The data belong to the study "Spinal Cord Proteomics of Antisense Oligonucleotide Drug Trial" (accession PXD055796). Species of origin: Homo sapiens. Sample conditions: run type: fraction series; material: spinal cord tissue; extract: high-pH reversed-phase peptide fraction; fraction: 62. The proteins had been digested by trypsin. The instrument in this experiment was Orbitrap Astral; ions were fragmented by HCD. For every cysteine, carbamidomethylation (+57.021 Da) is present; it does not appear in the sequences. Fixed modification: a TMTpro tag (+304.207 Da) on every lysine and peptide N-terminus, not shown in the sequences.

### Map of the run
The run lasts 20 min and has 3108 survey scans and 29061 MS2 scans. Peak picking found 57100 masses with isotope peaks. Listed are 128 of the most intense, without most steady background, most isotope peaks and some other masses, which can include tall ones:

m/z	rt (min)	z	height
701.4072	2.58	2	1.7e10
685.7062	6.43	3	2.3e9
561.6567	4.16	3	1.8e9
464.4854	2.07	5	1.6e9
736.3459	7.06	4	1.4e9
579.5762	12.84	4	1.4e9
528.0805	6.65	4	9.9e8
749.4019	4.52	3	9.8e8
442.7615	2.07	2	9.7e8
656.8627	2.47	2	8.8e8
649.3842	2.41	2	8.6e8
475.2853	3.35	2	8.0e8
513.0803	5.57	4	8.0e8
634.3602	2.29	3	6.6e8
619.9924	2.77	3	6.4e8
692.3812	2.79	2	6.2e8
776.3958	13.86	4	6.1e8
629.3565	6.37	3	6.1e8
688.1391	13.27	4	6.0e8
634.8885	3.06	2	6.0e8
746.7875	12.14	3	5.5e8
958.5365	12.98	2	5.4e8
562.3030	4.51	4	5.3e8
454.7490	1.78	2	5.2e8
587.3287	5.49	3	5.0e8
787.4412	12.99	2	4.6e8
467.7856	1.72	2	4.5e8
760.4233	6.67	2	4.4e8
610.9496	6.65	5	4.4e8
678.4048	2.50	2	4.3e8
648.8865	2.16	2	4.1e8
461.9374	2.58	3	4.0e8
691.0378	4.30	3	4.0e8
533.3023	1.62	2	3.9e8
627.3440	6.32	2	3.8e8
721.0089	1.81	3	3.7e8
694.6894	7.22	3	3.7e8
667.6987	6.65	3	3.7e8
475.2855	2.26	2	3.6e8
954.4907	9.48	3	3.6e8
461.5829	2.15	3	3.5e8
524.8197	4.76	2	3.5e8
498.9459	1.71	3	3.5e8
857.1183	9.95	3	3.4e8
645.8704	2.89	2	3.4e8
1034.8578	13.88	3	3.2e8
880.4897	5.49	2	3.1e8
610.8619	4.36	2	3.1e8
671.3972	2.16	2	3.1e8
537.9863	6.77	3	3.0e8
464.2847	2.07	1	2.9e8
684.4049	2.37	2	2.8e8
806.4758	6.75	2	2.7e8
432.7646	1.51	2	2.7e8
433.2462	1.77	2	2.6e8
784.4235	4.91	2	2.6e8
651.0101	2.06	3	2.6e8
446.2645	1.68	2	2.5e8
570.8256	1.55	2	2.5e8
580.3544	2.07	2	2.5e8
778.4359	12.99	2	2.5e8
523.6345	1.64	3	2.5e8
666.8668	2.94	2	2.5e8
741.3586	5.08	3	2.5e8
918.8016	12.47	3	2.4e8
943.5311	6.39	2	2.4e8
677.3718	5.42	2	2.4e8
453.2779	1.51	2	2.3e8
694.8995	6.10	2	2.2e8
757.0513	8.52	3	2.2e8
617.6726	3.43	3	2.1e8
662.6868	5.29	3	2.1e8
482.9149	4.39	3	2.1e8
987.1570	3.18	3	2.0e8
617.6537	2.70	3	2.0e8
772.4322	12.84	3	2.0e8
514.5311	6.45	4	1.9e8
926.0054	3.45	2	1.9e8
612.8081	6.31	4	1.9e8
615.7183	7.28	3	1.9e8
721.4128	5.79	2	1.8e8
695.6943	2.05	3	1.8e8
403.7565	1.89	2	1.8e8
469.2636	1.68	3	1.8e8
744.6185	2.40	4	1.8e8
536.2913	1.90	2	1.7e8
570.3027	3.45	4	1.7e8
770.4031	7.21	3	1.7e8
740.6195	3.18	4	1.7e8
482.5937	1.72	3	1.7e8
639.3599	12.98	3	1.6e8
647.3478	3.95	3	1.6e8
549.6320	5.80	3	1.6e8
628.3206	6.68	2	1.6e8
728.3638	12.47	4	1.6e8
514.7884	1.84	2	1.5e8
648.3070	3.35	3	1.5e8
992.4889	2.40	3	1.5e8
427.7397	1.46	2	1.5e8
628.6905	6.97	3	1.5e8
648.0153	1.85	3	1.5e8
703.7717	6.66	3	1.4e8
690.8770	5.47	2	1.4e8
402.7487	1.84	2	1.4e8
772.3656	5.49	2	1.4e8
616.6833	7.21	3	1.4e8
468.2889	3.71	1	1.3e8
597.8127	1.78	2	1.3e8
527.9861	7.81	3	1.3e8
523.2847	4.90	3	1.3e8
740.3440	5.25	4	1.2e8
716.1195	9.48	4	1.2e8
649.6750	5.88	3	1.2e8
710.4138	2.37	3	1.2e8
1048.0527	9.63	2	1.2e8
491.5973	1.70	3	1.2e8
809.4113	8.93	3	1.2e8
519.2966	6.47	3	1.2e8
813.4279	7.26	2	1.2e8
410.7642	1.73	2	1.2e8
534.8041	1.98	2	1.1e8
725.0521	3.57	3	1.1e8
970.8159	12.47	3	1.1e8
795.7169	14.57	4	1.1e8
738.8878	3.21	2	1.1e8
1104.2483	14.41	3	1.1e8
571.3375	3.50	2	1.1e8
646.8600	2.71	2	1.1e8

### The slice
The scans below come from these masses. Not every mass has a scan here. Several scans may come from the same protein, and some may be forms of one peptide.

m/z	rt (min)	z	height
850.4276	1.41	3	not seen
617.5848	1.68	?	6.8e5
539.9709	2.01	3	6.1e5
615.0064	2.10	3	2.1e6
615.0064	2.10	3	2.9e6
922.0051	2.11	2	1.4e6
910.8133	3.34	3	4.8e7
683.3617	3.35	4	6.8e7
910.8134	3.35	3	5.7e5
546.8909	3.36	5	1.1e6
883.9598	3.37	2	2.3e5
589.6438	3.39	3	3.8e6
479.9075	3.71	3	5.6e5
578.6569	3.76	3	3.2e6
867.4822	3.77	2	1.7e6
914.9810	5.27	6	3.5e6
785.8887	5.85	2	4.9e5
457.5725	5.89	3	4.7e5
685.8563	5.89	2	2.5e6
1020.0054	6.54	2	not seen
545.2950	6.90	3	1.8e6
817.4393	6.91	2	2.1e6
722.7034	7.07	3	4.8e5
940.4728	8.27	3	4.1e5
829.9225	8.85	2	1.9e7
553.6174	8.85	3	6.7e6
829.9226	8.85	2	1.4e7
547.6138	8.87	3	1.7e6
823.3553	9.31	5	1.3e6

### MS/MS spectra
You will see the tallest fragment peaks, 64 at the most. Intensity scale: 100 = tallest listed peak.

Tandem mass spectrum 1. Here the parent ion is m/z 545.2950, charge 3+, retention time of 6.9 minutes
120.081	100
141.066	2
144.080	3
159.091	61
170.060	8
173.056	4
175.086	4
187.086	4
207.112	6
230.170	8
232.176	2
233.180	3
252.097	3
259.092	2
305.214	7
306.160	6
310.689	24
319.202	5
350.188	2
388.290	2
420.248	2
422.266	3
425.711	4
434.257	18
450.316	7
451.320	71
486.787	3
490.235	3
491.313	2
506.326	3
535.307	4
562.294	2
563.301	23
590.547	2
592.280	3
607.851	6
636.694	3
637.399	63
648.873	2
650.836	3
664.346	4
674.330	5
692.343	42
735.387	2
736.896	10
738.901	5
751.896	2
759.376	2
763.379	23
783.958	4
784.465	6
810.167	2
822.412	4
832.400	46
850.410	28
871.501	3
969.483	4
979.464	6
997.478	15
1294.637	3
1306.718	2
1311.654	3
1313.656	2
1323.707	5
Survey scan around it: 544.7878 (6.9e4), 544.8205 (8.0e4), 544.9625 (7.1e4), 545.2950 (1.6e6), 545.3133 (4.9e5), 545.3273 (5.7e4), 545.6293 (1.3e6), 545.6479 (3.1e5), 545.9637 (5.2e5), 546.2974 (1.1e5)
Best hit: EEEASFWK
Probability correct: 99%
Fragment assignments: 451.320 y1+; 637.399 y2+; 319.202 y2++; 784.465 y3+; 871.501 y4+; 434.257 b1+; 563.301 b2+; 692.343 b3+; 763.379 b4+; 850.410 b5+; 997.478 b6+; 310.689 y2-NH3++; 674.330 b3-H2O+; 832.400 b5-H2O+; 979.464 b6-H2O+; 535.307 a2+; 664.346 a3+; 735.387 a4+; 822.412 a5+; 969.483 a6+; 259.092 EE internal; 120.081 immonium F; 159.091 immonium W; 305.214 cleaved tag

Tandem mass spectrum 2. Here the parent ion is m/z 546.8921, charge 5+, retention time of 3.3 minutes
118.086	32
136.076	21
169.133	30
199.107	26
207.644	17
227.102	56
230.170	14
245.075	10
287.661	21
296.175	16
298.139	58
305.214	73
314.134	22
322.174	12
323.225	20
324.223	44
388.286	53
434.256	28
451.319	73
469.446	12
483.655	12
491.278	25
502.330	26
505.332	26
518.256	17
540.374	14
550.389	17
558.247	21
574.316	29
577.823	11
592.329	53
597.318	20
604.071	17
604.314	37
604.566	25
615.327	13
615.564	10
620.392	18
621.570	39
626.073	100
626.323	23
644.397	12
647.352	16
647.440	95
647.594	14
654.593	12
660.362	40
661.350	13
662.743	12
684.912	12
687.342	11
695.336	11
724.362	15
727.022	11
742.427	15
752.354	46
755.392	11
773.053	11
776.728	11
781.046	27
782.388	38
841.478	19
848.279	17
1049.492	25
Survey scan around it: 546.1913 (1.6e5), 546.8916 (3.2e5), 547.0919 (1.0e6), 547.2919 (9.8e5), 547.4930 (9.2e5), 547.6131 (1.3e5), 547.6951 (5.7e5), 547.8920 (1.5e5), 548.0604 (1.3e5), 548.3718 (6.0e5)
Best hit: EGTCPEAPTDECKPVK
Probability correct: 99%
Fragment assignments: 451.319 y1+; 550.389 y2+; 647.440 y3+; 324.223 y3++; 540.374 y4++; 620.392 y5++; 684.912 y6++; 742.427 y7++; 841.478 y9++; 660.362 y12+++; 434.256 b1+; 491.278 b2+; 592.329 b3+; 752.354 b4+; 1049.492 b7+; 574.316 b3-H2O+; 724.362 a4+; 298.139 PEA internal; 314.134 PTD internal; 305.214 cleaved tag

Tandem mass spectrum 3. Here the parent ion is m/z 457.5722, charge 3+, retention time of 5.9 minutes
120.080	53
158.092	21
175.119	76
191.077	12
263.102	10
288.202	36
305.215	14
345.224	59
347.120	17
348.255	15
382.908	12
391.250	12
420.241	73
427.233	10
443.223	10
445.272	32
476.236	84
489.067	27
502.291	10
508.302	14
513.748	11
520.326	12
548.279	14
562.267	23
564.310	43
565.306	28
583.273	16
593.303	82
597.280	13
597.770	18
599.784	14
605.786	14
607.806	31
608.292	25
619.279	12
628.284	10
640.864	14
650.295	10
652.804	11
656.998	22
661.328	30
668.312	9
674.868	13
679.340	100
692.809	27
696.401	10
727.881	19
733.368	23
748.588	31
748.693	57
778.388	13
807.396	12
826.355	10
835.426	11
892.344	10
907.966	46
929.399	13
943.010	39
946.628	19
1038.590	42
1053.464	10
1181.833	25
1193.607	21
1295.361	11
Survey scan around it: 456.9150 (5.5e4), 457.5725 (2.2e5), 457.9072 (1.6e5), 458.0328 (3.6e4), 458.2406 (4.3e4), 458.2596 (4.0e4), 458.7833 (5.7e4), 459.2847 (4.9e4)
Best hit: ACGVDFEIR
Probability correct: 98%
Fragment assignments: 175.119 y1+; 288.202 y2+; 564.310 y4+; 679.340 y5+; 835.426 y7+; 593.303 b3+; 807.396 b5+; 158.092 y1-NH3+; 661.328 y5-H2O+; 348.255 a1+; 565.306 a3+; 120.080 immonium F; 305.215 cleaved tag

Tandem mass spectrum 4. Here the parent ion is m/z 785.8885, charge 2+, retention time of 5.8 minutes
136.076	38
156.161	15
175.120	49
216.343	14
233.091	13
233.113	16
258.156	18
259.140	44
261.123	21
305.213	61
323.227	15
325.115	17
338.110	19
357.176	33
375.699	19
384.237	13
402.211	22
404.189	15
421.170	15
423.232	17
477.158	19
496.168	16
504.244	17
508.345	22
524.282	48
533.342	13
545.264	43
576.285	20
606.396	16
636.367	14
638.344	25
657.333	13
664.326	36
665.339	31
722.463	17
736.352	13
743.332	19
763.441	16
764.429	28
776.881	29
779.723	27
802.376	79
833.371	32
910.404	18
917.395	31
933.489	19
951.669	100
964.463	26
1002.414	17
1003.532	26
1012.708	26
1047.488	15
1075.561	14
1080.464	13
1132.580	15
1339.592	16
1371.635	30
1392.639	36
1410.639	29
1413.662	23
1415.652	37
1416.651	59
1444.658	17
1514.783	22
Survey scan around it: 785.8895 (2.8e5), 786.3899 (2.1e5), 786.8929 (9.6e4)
Best hit: SVYDYDTFTR
Probability correct: 99%
Fragment assignments: 175.120 y1+; 423.232 y3+; 524.282 y4+; 802.376 y6+; 917.395 y7+; 1080.464 y8+; 1047.488 b6+; 258.156 y2-H2O+; 259.140 y2-NH3+; 636.367 b3-H2O+; 776.881 prec-H2O++; 136.076 immonium Y; 305.213 cleaved tag

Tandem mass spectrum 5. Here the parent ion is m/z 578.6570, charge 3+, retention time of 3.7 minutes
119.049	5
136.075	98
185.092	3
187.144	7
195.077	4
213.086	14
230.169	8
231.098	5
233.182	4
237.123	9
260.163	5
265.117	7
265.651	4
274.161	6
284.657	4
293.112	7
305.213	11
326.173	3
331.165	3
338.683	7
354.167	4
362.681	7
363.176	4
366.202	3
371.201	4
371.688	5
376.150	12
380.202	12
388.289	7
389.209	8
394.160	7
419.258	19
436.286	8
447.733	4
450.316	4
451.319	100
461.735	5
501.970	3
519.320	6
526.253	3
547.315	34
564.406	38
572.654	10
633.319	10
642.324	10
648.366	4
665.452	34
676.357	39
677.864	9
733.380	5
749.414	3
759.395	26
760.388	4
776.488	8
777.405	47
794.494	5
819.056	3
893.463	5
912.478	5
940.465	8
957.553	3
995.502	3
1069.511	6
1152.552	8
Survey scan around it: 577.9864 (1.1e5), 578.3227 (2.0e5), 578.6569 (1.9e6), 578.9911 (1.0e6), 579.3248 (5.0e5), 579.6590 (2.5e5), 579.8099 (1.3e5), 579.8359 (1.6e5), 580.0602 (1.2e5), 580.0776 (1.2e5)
Best hit: NQETYETLK
Probability correct: 99%
Fragment assignments: 451.319 y1+; 564.406 y2+; 665.452 y3+; 794.494 y4+; 957.553 y5+; 419.258 b1+; 547.315 b2+; 676.357 b3+; 777.405 b4+; 940.465 b5+; 1069.511 b6+; 776.488 y4-H2O+; 759.395 b4-H2O+; 1152.552 b7-H2O+; 519.320 a2+; 648.366 a3+; 749.414 a4+; 912.478 a5+; 572.654 prec-H2O+++; 213.086 ET-H2O internal; 231.098 ET internal; 237.123 TY-CO internal; 265.117 TY internal; 293.112 YE internal; 376.150 ETY-H2O internal; 394.160 ETY internal; 136.075 immonium Y; 305.213 cleaved tag

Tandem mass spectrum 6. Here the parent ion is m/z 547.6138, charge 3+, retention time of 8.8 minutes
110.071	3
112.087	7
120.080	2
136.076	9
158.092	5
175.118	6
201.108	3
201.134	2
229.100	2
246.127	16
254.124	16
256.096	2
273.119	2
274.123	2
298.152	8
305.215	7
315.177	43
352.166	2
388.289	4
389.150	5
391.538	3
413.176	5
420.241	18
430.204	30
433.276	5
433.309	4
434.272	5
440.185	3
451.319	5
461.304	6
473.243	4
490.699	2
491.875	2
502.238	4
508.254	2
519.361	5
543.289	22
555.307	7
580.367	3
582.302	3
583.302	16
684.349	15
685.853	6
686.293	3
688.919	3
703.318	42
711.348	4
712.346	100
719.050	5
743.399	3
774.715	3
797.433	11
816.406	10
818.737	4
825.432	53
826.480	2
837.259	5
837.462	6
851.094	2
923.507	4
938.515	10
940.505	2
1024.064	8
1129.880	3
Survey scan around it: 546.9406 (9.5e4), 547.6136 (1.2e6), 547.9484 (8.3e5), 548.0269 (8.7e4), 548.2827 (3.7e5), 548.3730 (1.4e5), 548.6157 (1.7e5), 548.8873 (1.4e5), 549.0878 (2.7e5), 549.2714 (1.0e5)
Best hit: DYELLCLDGT[Dehydrated]R
Probability correct: 85%
Other candidates: another sequence or form, 15%
Fragment assignments: 175.118 y1+; 315.177 y3+; 158.092 y3++; 430.204 y4+; 543.289 y5+; 703.318 y6+; 352.166 y6++; 816.406 y7+; 420.241 b1+; 583.302 b2+; 712.346 b3+; 825.432 b4+; 938.515 b5+; 298.152 y3-NH3+; 413.176 y4-NH3+; 686.293 y6-NH3+; 555.307 a2+; 684.349 a3+; 797.433 a4+; 246.127 LC-CO internal; 274.123 LC internal; 389.150 CLD internal; 112.087 immonium R-NH3; 136.076 immonium Y; 305.215 cleaved tag

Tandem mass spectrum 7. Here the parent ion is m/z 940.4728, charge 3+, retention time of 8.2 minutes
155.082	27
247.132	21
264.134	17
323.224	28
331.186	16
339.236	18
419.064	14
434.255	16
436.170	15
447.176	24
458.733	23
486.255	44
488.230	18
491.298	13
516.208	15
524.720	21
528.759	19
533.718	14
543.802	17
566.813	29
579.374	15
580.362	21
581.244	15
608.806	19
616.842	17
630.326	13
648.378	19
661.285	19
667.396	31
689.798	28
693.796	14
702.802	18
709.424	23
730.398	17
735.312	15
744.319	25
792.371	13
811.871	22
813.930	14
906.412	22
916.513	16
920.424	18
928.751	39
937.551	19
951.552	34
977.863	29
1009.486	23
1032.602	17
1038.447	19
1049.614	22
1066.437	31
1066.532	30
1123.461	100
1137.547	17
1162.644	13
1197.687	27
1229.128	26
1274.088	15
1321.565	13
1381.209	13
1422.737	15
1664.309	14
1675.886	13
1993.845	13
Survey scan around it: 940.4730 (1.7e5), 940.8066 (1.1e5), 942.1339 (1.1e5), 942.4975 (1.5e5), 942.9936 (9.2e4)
Best hit: ENDENCGPTTTVFVGNISEK
Probability correct: 99%
Fragment assignments: 580.362 y2+; 667.396 y3+; 951.552 y6+; 1197.687 y8+; 434.255 b1+; 792.371 b4+; 906.412 b5+; 1066.437 b6+; 1123.461 b7+; 1321.565 b9+; 1032.602 y7-H2O+; 1038.447 a6+

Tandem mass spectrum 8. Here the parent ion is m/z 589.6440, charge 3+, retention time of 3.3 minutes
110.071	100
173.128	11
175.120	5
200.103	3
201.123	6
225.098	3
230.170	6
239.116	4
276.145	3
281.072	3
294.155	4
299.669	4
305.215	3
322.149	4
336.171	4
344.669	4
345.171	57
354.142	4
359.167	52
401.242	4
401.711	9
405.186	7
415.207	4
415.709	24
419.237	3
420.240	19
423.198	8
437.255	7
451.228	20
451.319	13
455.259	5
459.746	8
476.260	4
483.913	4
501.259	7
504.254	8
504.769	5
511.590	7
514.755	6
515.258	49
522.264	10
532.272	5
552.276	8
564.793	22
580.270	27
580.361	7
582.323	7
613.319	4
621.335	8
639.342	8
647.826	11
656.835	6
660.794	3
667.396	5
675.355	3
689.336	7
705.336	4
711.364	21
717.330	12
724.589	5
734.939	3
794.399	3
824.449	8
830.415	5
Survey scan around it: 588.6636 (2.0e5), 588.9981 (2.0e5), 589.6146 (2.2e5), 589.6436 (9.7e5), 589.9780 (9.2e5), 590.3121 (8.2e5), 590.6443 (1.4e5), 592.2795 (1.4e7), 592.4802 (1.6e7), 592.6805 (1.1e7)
Best hit: DCHLAQVPSHTVV
Probability correct: 99%
Fragment assignments: 455.259 y4+; 639.342 y6+; 420.240 b1+; 580.270 b2+; 717.330 b3+; 359.167 b3++; 830.415 b4+; 415.709 b4++; 451.228 b5++; 515.258 b6++; 564.793 b7++; 613.319 b8++; 656.835 b9++; 621.335 y6-H2O+; 647.826 b9-H2O++; 552.276 a2+; 689.336 a3+; 173.128 TV-CO internal; 200.103 AQ internal; 201.123 TV internal; 225.098 SH internal; 322.149 PSH internal; 423.198 PSHT internal; 522.264 PSHTV internal; 110.071 immonium H; 305.215 cleaved tag

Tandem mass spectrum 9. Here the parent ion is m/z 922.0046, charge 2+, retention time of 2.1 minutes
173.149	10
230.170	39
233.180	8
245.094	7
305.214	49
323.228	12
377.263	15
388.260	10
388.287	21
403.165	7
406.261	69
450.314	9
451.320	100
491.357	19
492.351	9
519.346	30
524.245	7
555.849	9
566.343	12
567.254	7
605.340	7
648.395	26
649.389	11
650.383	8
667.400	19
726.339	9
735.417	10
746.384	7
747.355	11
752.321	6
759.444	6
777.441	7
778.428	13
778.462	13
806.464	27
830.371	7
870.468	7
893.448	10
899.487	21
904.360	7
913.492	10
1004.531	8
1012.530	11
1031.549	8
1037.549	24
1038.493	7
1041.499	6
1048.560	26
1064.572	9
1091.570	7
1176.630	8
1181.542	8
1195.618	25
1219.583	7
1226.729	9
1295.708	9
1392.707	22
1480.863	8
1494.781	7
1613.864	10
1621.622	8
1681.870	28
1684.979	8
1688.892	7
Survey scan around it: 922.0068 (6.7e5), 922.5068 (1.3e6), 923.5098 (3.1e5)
Best hit: TIESANQQTDK
Probability correct: 99%
Fragment assignments: 451.320 y1+; 566.343 y2+; 667.400 y3+; 1037.549 y6+; 1195.618 y8+; 406.261 b1+; 519.346 b2+; 648.395 b3+; 735.417 b4+; 806.464 b5+; 1048.560 b7+; 1176.630 b8+; 1392.707 b10+; 649.389 y3-H2O+; 777.441 y4-H2O+; 778.428 y4-NH3+; 1091.570 y7-NH3+; 1031.549 b7-NH3+; 491.357 a2+; 778.462 a5+; 913.492 prec-NH3++; 305.214 cleaved tag

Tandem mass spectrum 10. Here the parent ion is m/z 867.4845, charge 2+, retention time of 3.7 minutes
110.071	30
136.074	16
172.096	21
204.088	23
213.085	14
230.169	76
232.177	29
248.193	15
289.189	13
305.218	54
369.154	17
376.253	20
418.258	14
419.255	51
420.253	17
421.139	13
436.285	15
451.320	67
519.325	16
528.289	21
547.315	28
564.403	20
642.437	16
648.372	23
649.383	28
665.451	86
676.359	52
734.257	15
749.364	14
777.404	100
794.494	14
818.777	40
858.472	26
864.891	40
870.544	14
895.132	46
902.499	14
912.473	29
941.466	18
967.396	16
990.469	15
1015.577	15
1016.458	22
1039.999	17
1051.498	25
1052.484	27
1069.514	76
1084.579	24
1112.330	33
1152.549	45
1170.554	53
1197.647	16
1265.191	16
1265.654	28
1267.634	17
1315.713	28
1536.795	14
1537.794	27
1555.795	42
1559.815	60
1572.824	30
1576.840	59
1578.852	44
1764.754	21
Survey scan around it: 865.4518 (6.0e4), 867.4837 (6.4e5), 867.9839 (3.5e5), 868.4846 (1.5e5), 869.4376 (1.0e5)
The same neutral mass as scan 5, in a different charge state and at about the same time. The peaks in common include scan 5's b2+, b3+, b4+, b6+, y1+, y2+, y3+ and y4+.
Best hit: NQETYETLK
Probability correct: 99%
Fragment assignments: 451.320 y1+; 564.403 y2+; 665.451 y3+; 794.494 y4+; 1315.713 y8+; 419.255 b1+; 547.315 b2+; 676.359 b3+; 777.404 b4+; 1069.514 b6+; 1170.554 b7+; 1051.498 b6-H2O+; 1052.484 b6-NH3+; 1152.549 b7-H2O+; 519.325 a2+; 858.472 prec-H2O++; 136.074 immonium Y

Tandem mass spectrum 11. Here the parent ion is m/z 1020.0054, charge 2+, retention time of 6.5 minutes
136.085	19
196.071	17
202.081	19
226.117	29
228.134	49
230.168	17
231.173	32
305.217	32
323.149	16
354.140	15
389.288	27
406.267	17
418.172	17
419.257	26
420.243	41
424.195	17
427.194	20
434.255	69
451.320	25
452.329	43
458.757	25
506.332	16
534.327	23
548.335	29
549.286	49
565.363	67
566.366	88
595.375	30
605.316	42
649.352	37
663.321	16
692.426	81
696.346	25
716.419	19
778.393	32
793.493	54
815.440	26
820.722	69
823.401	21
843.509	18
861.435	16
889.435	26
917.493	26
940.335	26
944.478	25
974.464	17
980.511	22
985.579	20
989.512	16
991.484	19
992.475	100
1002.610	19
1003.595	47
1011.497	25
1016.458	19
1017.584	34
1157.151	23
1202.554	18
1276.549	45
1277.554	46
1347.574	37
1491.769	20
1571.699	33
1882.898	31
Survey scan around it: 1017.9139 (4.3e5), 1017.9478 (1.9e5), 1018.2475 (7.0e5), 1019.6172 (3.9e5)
Best hit: DEFFSEGCAPGSK
Probability correct: 99%
Fragment assignments: 451.320 y1+; 595.375 y3+; 692.426 y4+; 980.511 y7+; 420.243 b1+; 549.286 b2+; 696.346 b3+; 1276.549 b8+; 1347.574 b9+; 663.321 y10-H2O++; 1011.497 prec-NH3++; 305.217 cleaved tag; 1277.554 b8+ isotope

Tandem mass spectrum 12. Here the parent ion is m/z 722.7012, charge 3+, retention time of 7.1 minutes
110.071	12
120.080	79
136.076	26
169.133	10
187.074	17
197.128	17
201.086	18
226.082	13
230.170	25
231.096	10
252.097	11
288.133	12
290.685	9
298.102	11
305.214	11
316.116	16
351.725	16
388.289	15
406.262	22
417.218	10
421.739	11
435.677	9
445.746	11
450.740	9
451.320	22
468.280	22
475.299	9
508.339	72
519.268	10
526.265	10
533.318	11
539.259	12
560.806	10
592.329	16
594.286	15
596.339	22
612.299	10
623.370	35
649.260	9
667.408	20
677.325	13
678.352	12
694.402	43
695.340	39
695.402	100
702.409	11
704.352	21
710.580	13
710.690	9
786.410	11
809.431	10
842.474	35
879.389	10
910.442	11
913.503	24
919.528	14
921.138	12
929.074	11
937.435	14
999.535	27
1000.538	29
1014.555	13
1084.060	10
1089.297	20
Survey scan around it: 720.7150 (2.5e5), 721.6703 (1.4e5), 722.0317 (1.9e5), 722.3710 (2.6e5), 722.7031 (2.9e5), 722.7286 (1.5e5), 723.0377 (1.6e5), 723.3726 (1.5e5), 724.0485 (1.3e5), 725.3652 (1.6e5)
Best hit: YAGVFAENAEDADGK as its M+1 isotope
Probability correct: 90%
Fragment assignments: 451.320 y1+; 508.339 y2+; 623.370 y3+; 694.402 y4+; 809.431 y5+; 468.280 b1+; 596.339 b3+; 695.402 b4+; 842.474 b5+; 913.503 b6+; 667.408 a4+; 201.086 AE internal; 298.102 AED-H2O internal; 316.116 AED internal; 120.080 immonium F; 136.076 immonium Y; 305.214 cleaved tag

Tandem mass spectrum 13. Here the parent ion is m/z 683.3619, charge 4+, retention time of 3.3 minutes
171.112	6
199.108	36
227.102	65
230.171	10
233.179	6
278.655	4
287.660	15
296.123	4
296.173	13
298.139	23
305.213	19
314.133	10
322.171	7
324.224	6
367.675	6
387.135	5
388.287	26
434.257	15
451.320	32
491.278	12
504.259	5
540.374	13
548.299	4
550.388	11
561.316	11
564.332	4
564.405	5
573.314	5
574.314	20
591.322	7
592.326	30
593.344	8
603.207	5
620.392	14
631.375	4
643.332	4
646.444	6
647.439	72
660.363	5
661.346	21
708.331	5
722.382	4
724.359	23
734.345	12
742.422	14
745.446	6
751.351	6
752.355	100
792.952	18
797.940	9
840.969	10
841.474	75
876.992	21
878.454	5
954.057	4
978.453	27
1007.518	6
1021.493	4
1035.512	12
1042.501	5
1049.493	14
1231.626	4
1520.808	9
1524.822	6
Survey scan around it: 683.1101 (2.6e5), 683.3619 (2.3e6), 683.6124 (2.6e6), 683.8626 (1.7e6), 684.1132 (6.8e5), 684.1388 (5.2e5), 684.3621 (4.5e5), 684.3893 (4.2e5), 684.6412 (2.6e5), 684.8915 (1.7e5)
Same neutral mass as scan 2, at another charge and at about the same time. Recurring here: scan 2's y2+, y3+, y3++, y4++, y5++, y7++, y9++ and y12+++.
Best hit: EGTCPEAPTDECKPVK
Probability correct: 99%
Fragment assignments: 451.320 y1+; 550.388 y2+; 647.439 y3+; 324.224 y3++; 540.374 y4++; 620.392 y5++; 742.422 y7++; 792.952 y8++; 841.474 y9++; 561.316 y9+++; 876.992 y10++; 660.363 y12+++; 434.257 b1+; 491.278 b2+; 592.326 b3+; 752.355 b4+; 978.453 b6+; 1049.493 b7+; 1042.501 b13++; 574.314 b3-H2O+; 734.345 b4-H2O+; 564.332 a3+; 724.359 a4+; 1021.493 a7+; 171.112 PT-CO internal; 199.108 PT internal; 227.102 PE internal; 296.123 PTD-H2O internal; 298.139 PEA internal; 314.133 PTD internal; 387.135 CPE internal; 603.207 PTDEC internal; 722.382 ECK internal; 1035.512 PTDECK internal; 305.213 cleaved tag

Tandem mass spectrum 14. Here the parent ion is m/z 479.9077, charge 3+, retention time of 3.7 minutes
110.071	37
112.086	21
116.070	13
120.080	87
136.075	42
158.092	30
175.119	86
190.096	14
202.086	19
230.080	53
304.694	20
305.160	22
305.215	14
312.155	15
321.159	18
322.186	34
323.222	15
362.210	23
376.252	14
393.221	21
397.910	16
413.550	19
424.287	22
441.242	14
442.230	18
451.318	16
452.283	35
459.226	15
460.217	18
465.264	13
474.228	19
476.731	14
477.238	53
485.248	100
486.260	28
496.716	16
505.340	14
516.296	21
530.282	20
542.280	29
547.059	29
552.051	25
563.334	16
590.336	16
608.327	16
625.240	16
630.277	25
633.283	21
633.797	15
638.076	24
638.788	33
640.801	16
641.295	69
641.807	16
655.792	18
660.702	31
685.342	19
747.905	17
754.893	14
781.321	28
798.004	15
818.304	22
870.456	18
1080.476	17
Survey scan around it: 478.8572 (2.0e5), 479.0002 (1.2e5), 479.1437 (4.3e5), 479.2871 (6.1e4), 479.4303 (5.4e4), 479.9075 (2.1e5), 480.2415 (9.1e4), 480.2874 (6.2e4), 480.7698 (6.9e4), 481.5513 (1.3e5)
Best hit: FRDDDYFR
Probability correct: 99%
Fragment assignments: 175.119 y1+; 322.186 y2+; 485.248 y3+; 452.283 b1+; 304.694 b2++; 362.210 b3++; 477.238 b5++; 158.092 y1-NH3+; 305.160 y2-NH3+; 424.287 a1+; 474.228 prec-NH3+++; 112.086 immonium R-NH3; 120.080 immonium F; 136.075 immonium Y; 305.215 cleaved tag

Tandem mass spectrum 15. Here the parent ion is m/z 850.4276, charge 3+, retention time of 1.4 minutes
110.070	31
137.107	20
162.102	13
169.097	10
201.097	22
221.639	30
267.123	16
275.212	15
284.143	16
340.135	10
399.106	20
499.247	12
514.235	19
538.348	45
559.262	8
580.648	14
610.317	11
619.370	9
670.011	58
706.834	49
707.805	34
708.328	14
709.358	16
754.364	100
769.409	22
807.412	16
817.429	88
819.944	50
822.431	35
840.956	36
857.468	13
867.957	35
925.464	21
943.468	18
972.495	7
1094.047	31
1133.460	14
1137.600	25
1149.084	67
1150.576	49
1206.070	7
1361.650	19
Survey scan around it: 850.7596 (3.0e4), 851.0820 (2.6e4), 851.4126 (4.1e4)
Best hit: unidentified

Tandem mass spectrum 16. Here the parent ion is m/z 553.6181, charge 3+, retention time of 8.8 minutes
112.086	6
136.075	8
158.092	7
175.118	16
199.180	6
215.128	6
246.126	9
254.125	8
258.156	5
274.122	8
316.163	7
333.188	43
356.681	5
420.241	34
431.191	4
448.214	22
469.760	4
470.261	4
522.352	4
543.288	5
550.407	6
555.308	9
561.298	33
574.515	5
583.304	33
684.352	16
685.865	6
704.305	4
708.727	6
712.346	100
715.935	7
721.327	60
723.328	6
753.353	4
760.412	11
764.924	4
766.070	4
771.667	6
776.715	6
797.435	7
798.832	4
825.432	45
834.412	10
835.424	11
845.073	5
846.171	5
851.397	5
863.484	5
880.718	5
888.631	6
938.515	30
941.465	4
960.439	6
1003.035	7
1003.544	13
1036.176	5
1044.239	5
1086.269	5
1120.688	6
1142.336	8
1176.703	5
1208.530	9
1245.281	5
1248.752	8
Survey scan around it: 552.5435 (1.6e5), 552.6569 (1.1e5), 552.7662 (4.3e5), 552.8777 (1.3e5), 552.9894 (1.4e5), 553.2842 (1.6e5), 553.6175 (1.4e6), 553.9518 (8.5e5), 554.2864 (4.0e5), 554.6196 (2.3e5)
Relative to scan 6, this peptide measures about 18.01 Da heavier. Shared peaks include that scan's b1+, b2+, b3+, b4+, b5+ and y1+. Moved by the same mass: that scan's y3+ to 333.188, y4+ to 448.214, y5+ to 561.298, y6+ to 721.327, y7+ to 834.412.
Best hit: DYELLCLDGTR
Probability correct: 99%
Fragment assignments: 175.118 y1+; 333.188 y3+; 448.214 y4+; 561.298 y5+; 721.327 y6+; 834.412 y7+; 420.241 b1+; 583.304 b2+; 712.346 b3+; 825.432 b4+; 938.515 b5+; 158.092 y1-NH3+; 258.156 y2-H2O+; 316.163 y3-NH3+; 431.191 y4-NH3+; 543.288 y5-H2O+; 704.305 y6-NH3+; 555.308 a2+; 684.352 a3+; 797.435 a4+; 246.126 LC-CO internal; 274.122 LC internal; 112.086 immonium R-NH3; 136.075 immonium Y

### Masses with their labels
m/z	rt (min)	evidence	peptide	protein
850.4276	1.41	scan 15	unassigned	-
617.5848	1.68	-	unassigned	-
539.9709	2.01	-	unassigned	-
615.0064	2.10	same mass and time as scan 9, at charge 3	TIESANQQTDK	SRP72
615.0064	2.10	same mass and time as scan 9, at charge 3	TIESANQQTDK	SRP72
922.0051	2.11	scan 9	TIESANQQTDK	SRP72
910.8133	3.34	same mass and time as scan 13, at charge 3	EGTCPEAPTDECKPVK	TF
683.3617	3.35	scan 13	EGTCPEAPTDECKPVK	TF
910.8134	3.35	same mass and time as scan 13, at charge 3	EGTCPEAPTDECKPVK	TF
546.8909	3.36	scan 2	EGTCPEAPTDECKPVK	TF
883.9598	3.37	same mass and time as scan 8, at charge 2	DCHLAQVPSHTVV	TF
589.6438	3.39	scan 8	DCHLAQVPSHTVV	TF
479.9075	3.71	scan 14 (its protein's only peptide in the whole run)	FRDDDYFR	SPOCK3 (or a close relative) (rests on one peptide)
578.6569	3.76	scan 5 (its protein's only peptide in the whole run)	NQETYETLK	FCER1G (rests on one peptide)
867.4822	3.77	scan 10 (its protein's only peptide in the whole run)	NQETYETLK	FCER1G (rests on one peptide)
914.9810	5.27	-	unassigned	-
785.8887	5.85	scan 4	SVYDYDTFTR	MYOF
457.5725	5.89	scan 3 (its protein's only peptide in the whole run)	ACGVDFEIR	ARRB2 (rests on one peptide)
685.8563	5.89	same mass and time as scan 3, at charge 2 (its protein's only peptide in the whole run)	ACGVDFEIR	ARRB2 (rests on one peptide)
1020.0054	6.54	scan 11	DEFFSEGCAPGSK	TF
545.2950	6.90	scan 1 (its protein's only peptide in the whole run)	EEEASFWK	C1orf198 (rests on one peptide)
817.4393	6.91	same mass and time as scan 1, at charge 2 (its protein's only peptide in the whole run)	EEEASFWK	C1orf198 (rests on one peptide)
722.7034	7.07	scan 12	YAGVFAENAEDADGK as its M+1 isotope	-
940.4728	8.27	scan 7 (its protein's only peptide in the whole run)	ENDENCGPTTTVFVGNISEK	RBM25 (rests on one peptide)
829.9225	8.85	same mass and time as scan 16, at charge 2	DYELLCLDGTR	TF
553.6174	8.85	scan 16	DYELLCLDGTR	TF
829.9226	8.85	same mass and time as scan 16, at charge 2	DYELLCLDGTR	TF
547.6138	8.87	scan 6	DYELLCLDGT[Dehydrated]R	TF
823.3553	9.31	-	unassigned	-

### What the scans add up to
- Scans 2, 6, 8, 11, 13 and 16: 4 peptides of Serotransferrin (TF, P02787). These scans cover residues 259-271, 347-362, 496-508 and 577-587 of its 698 residues.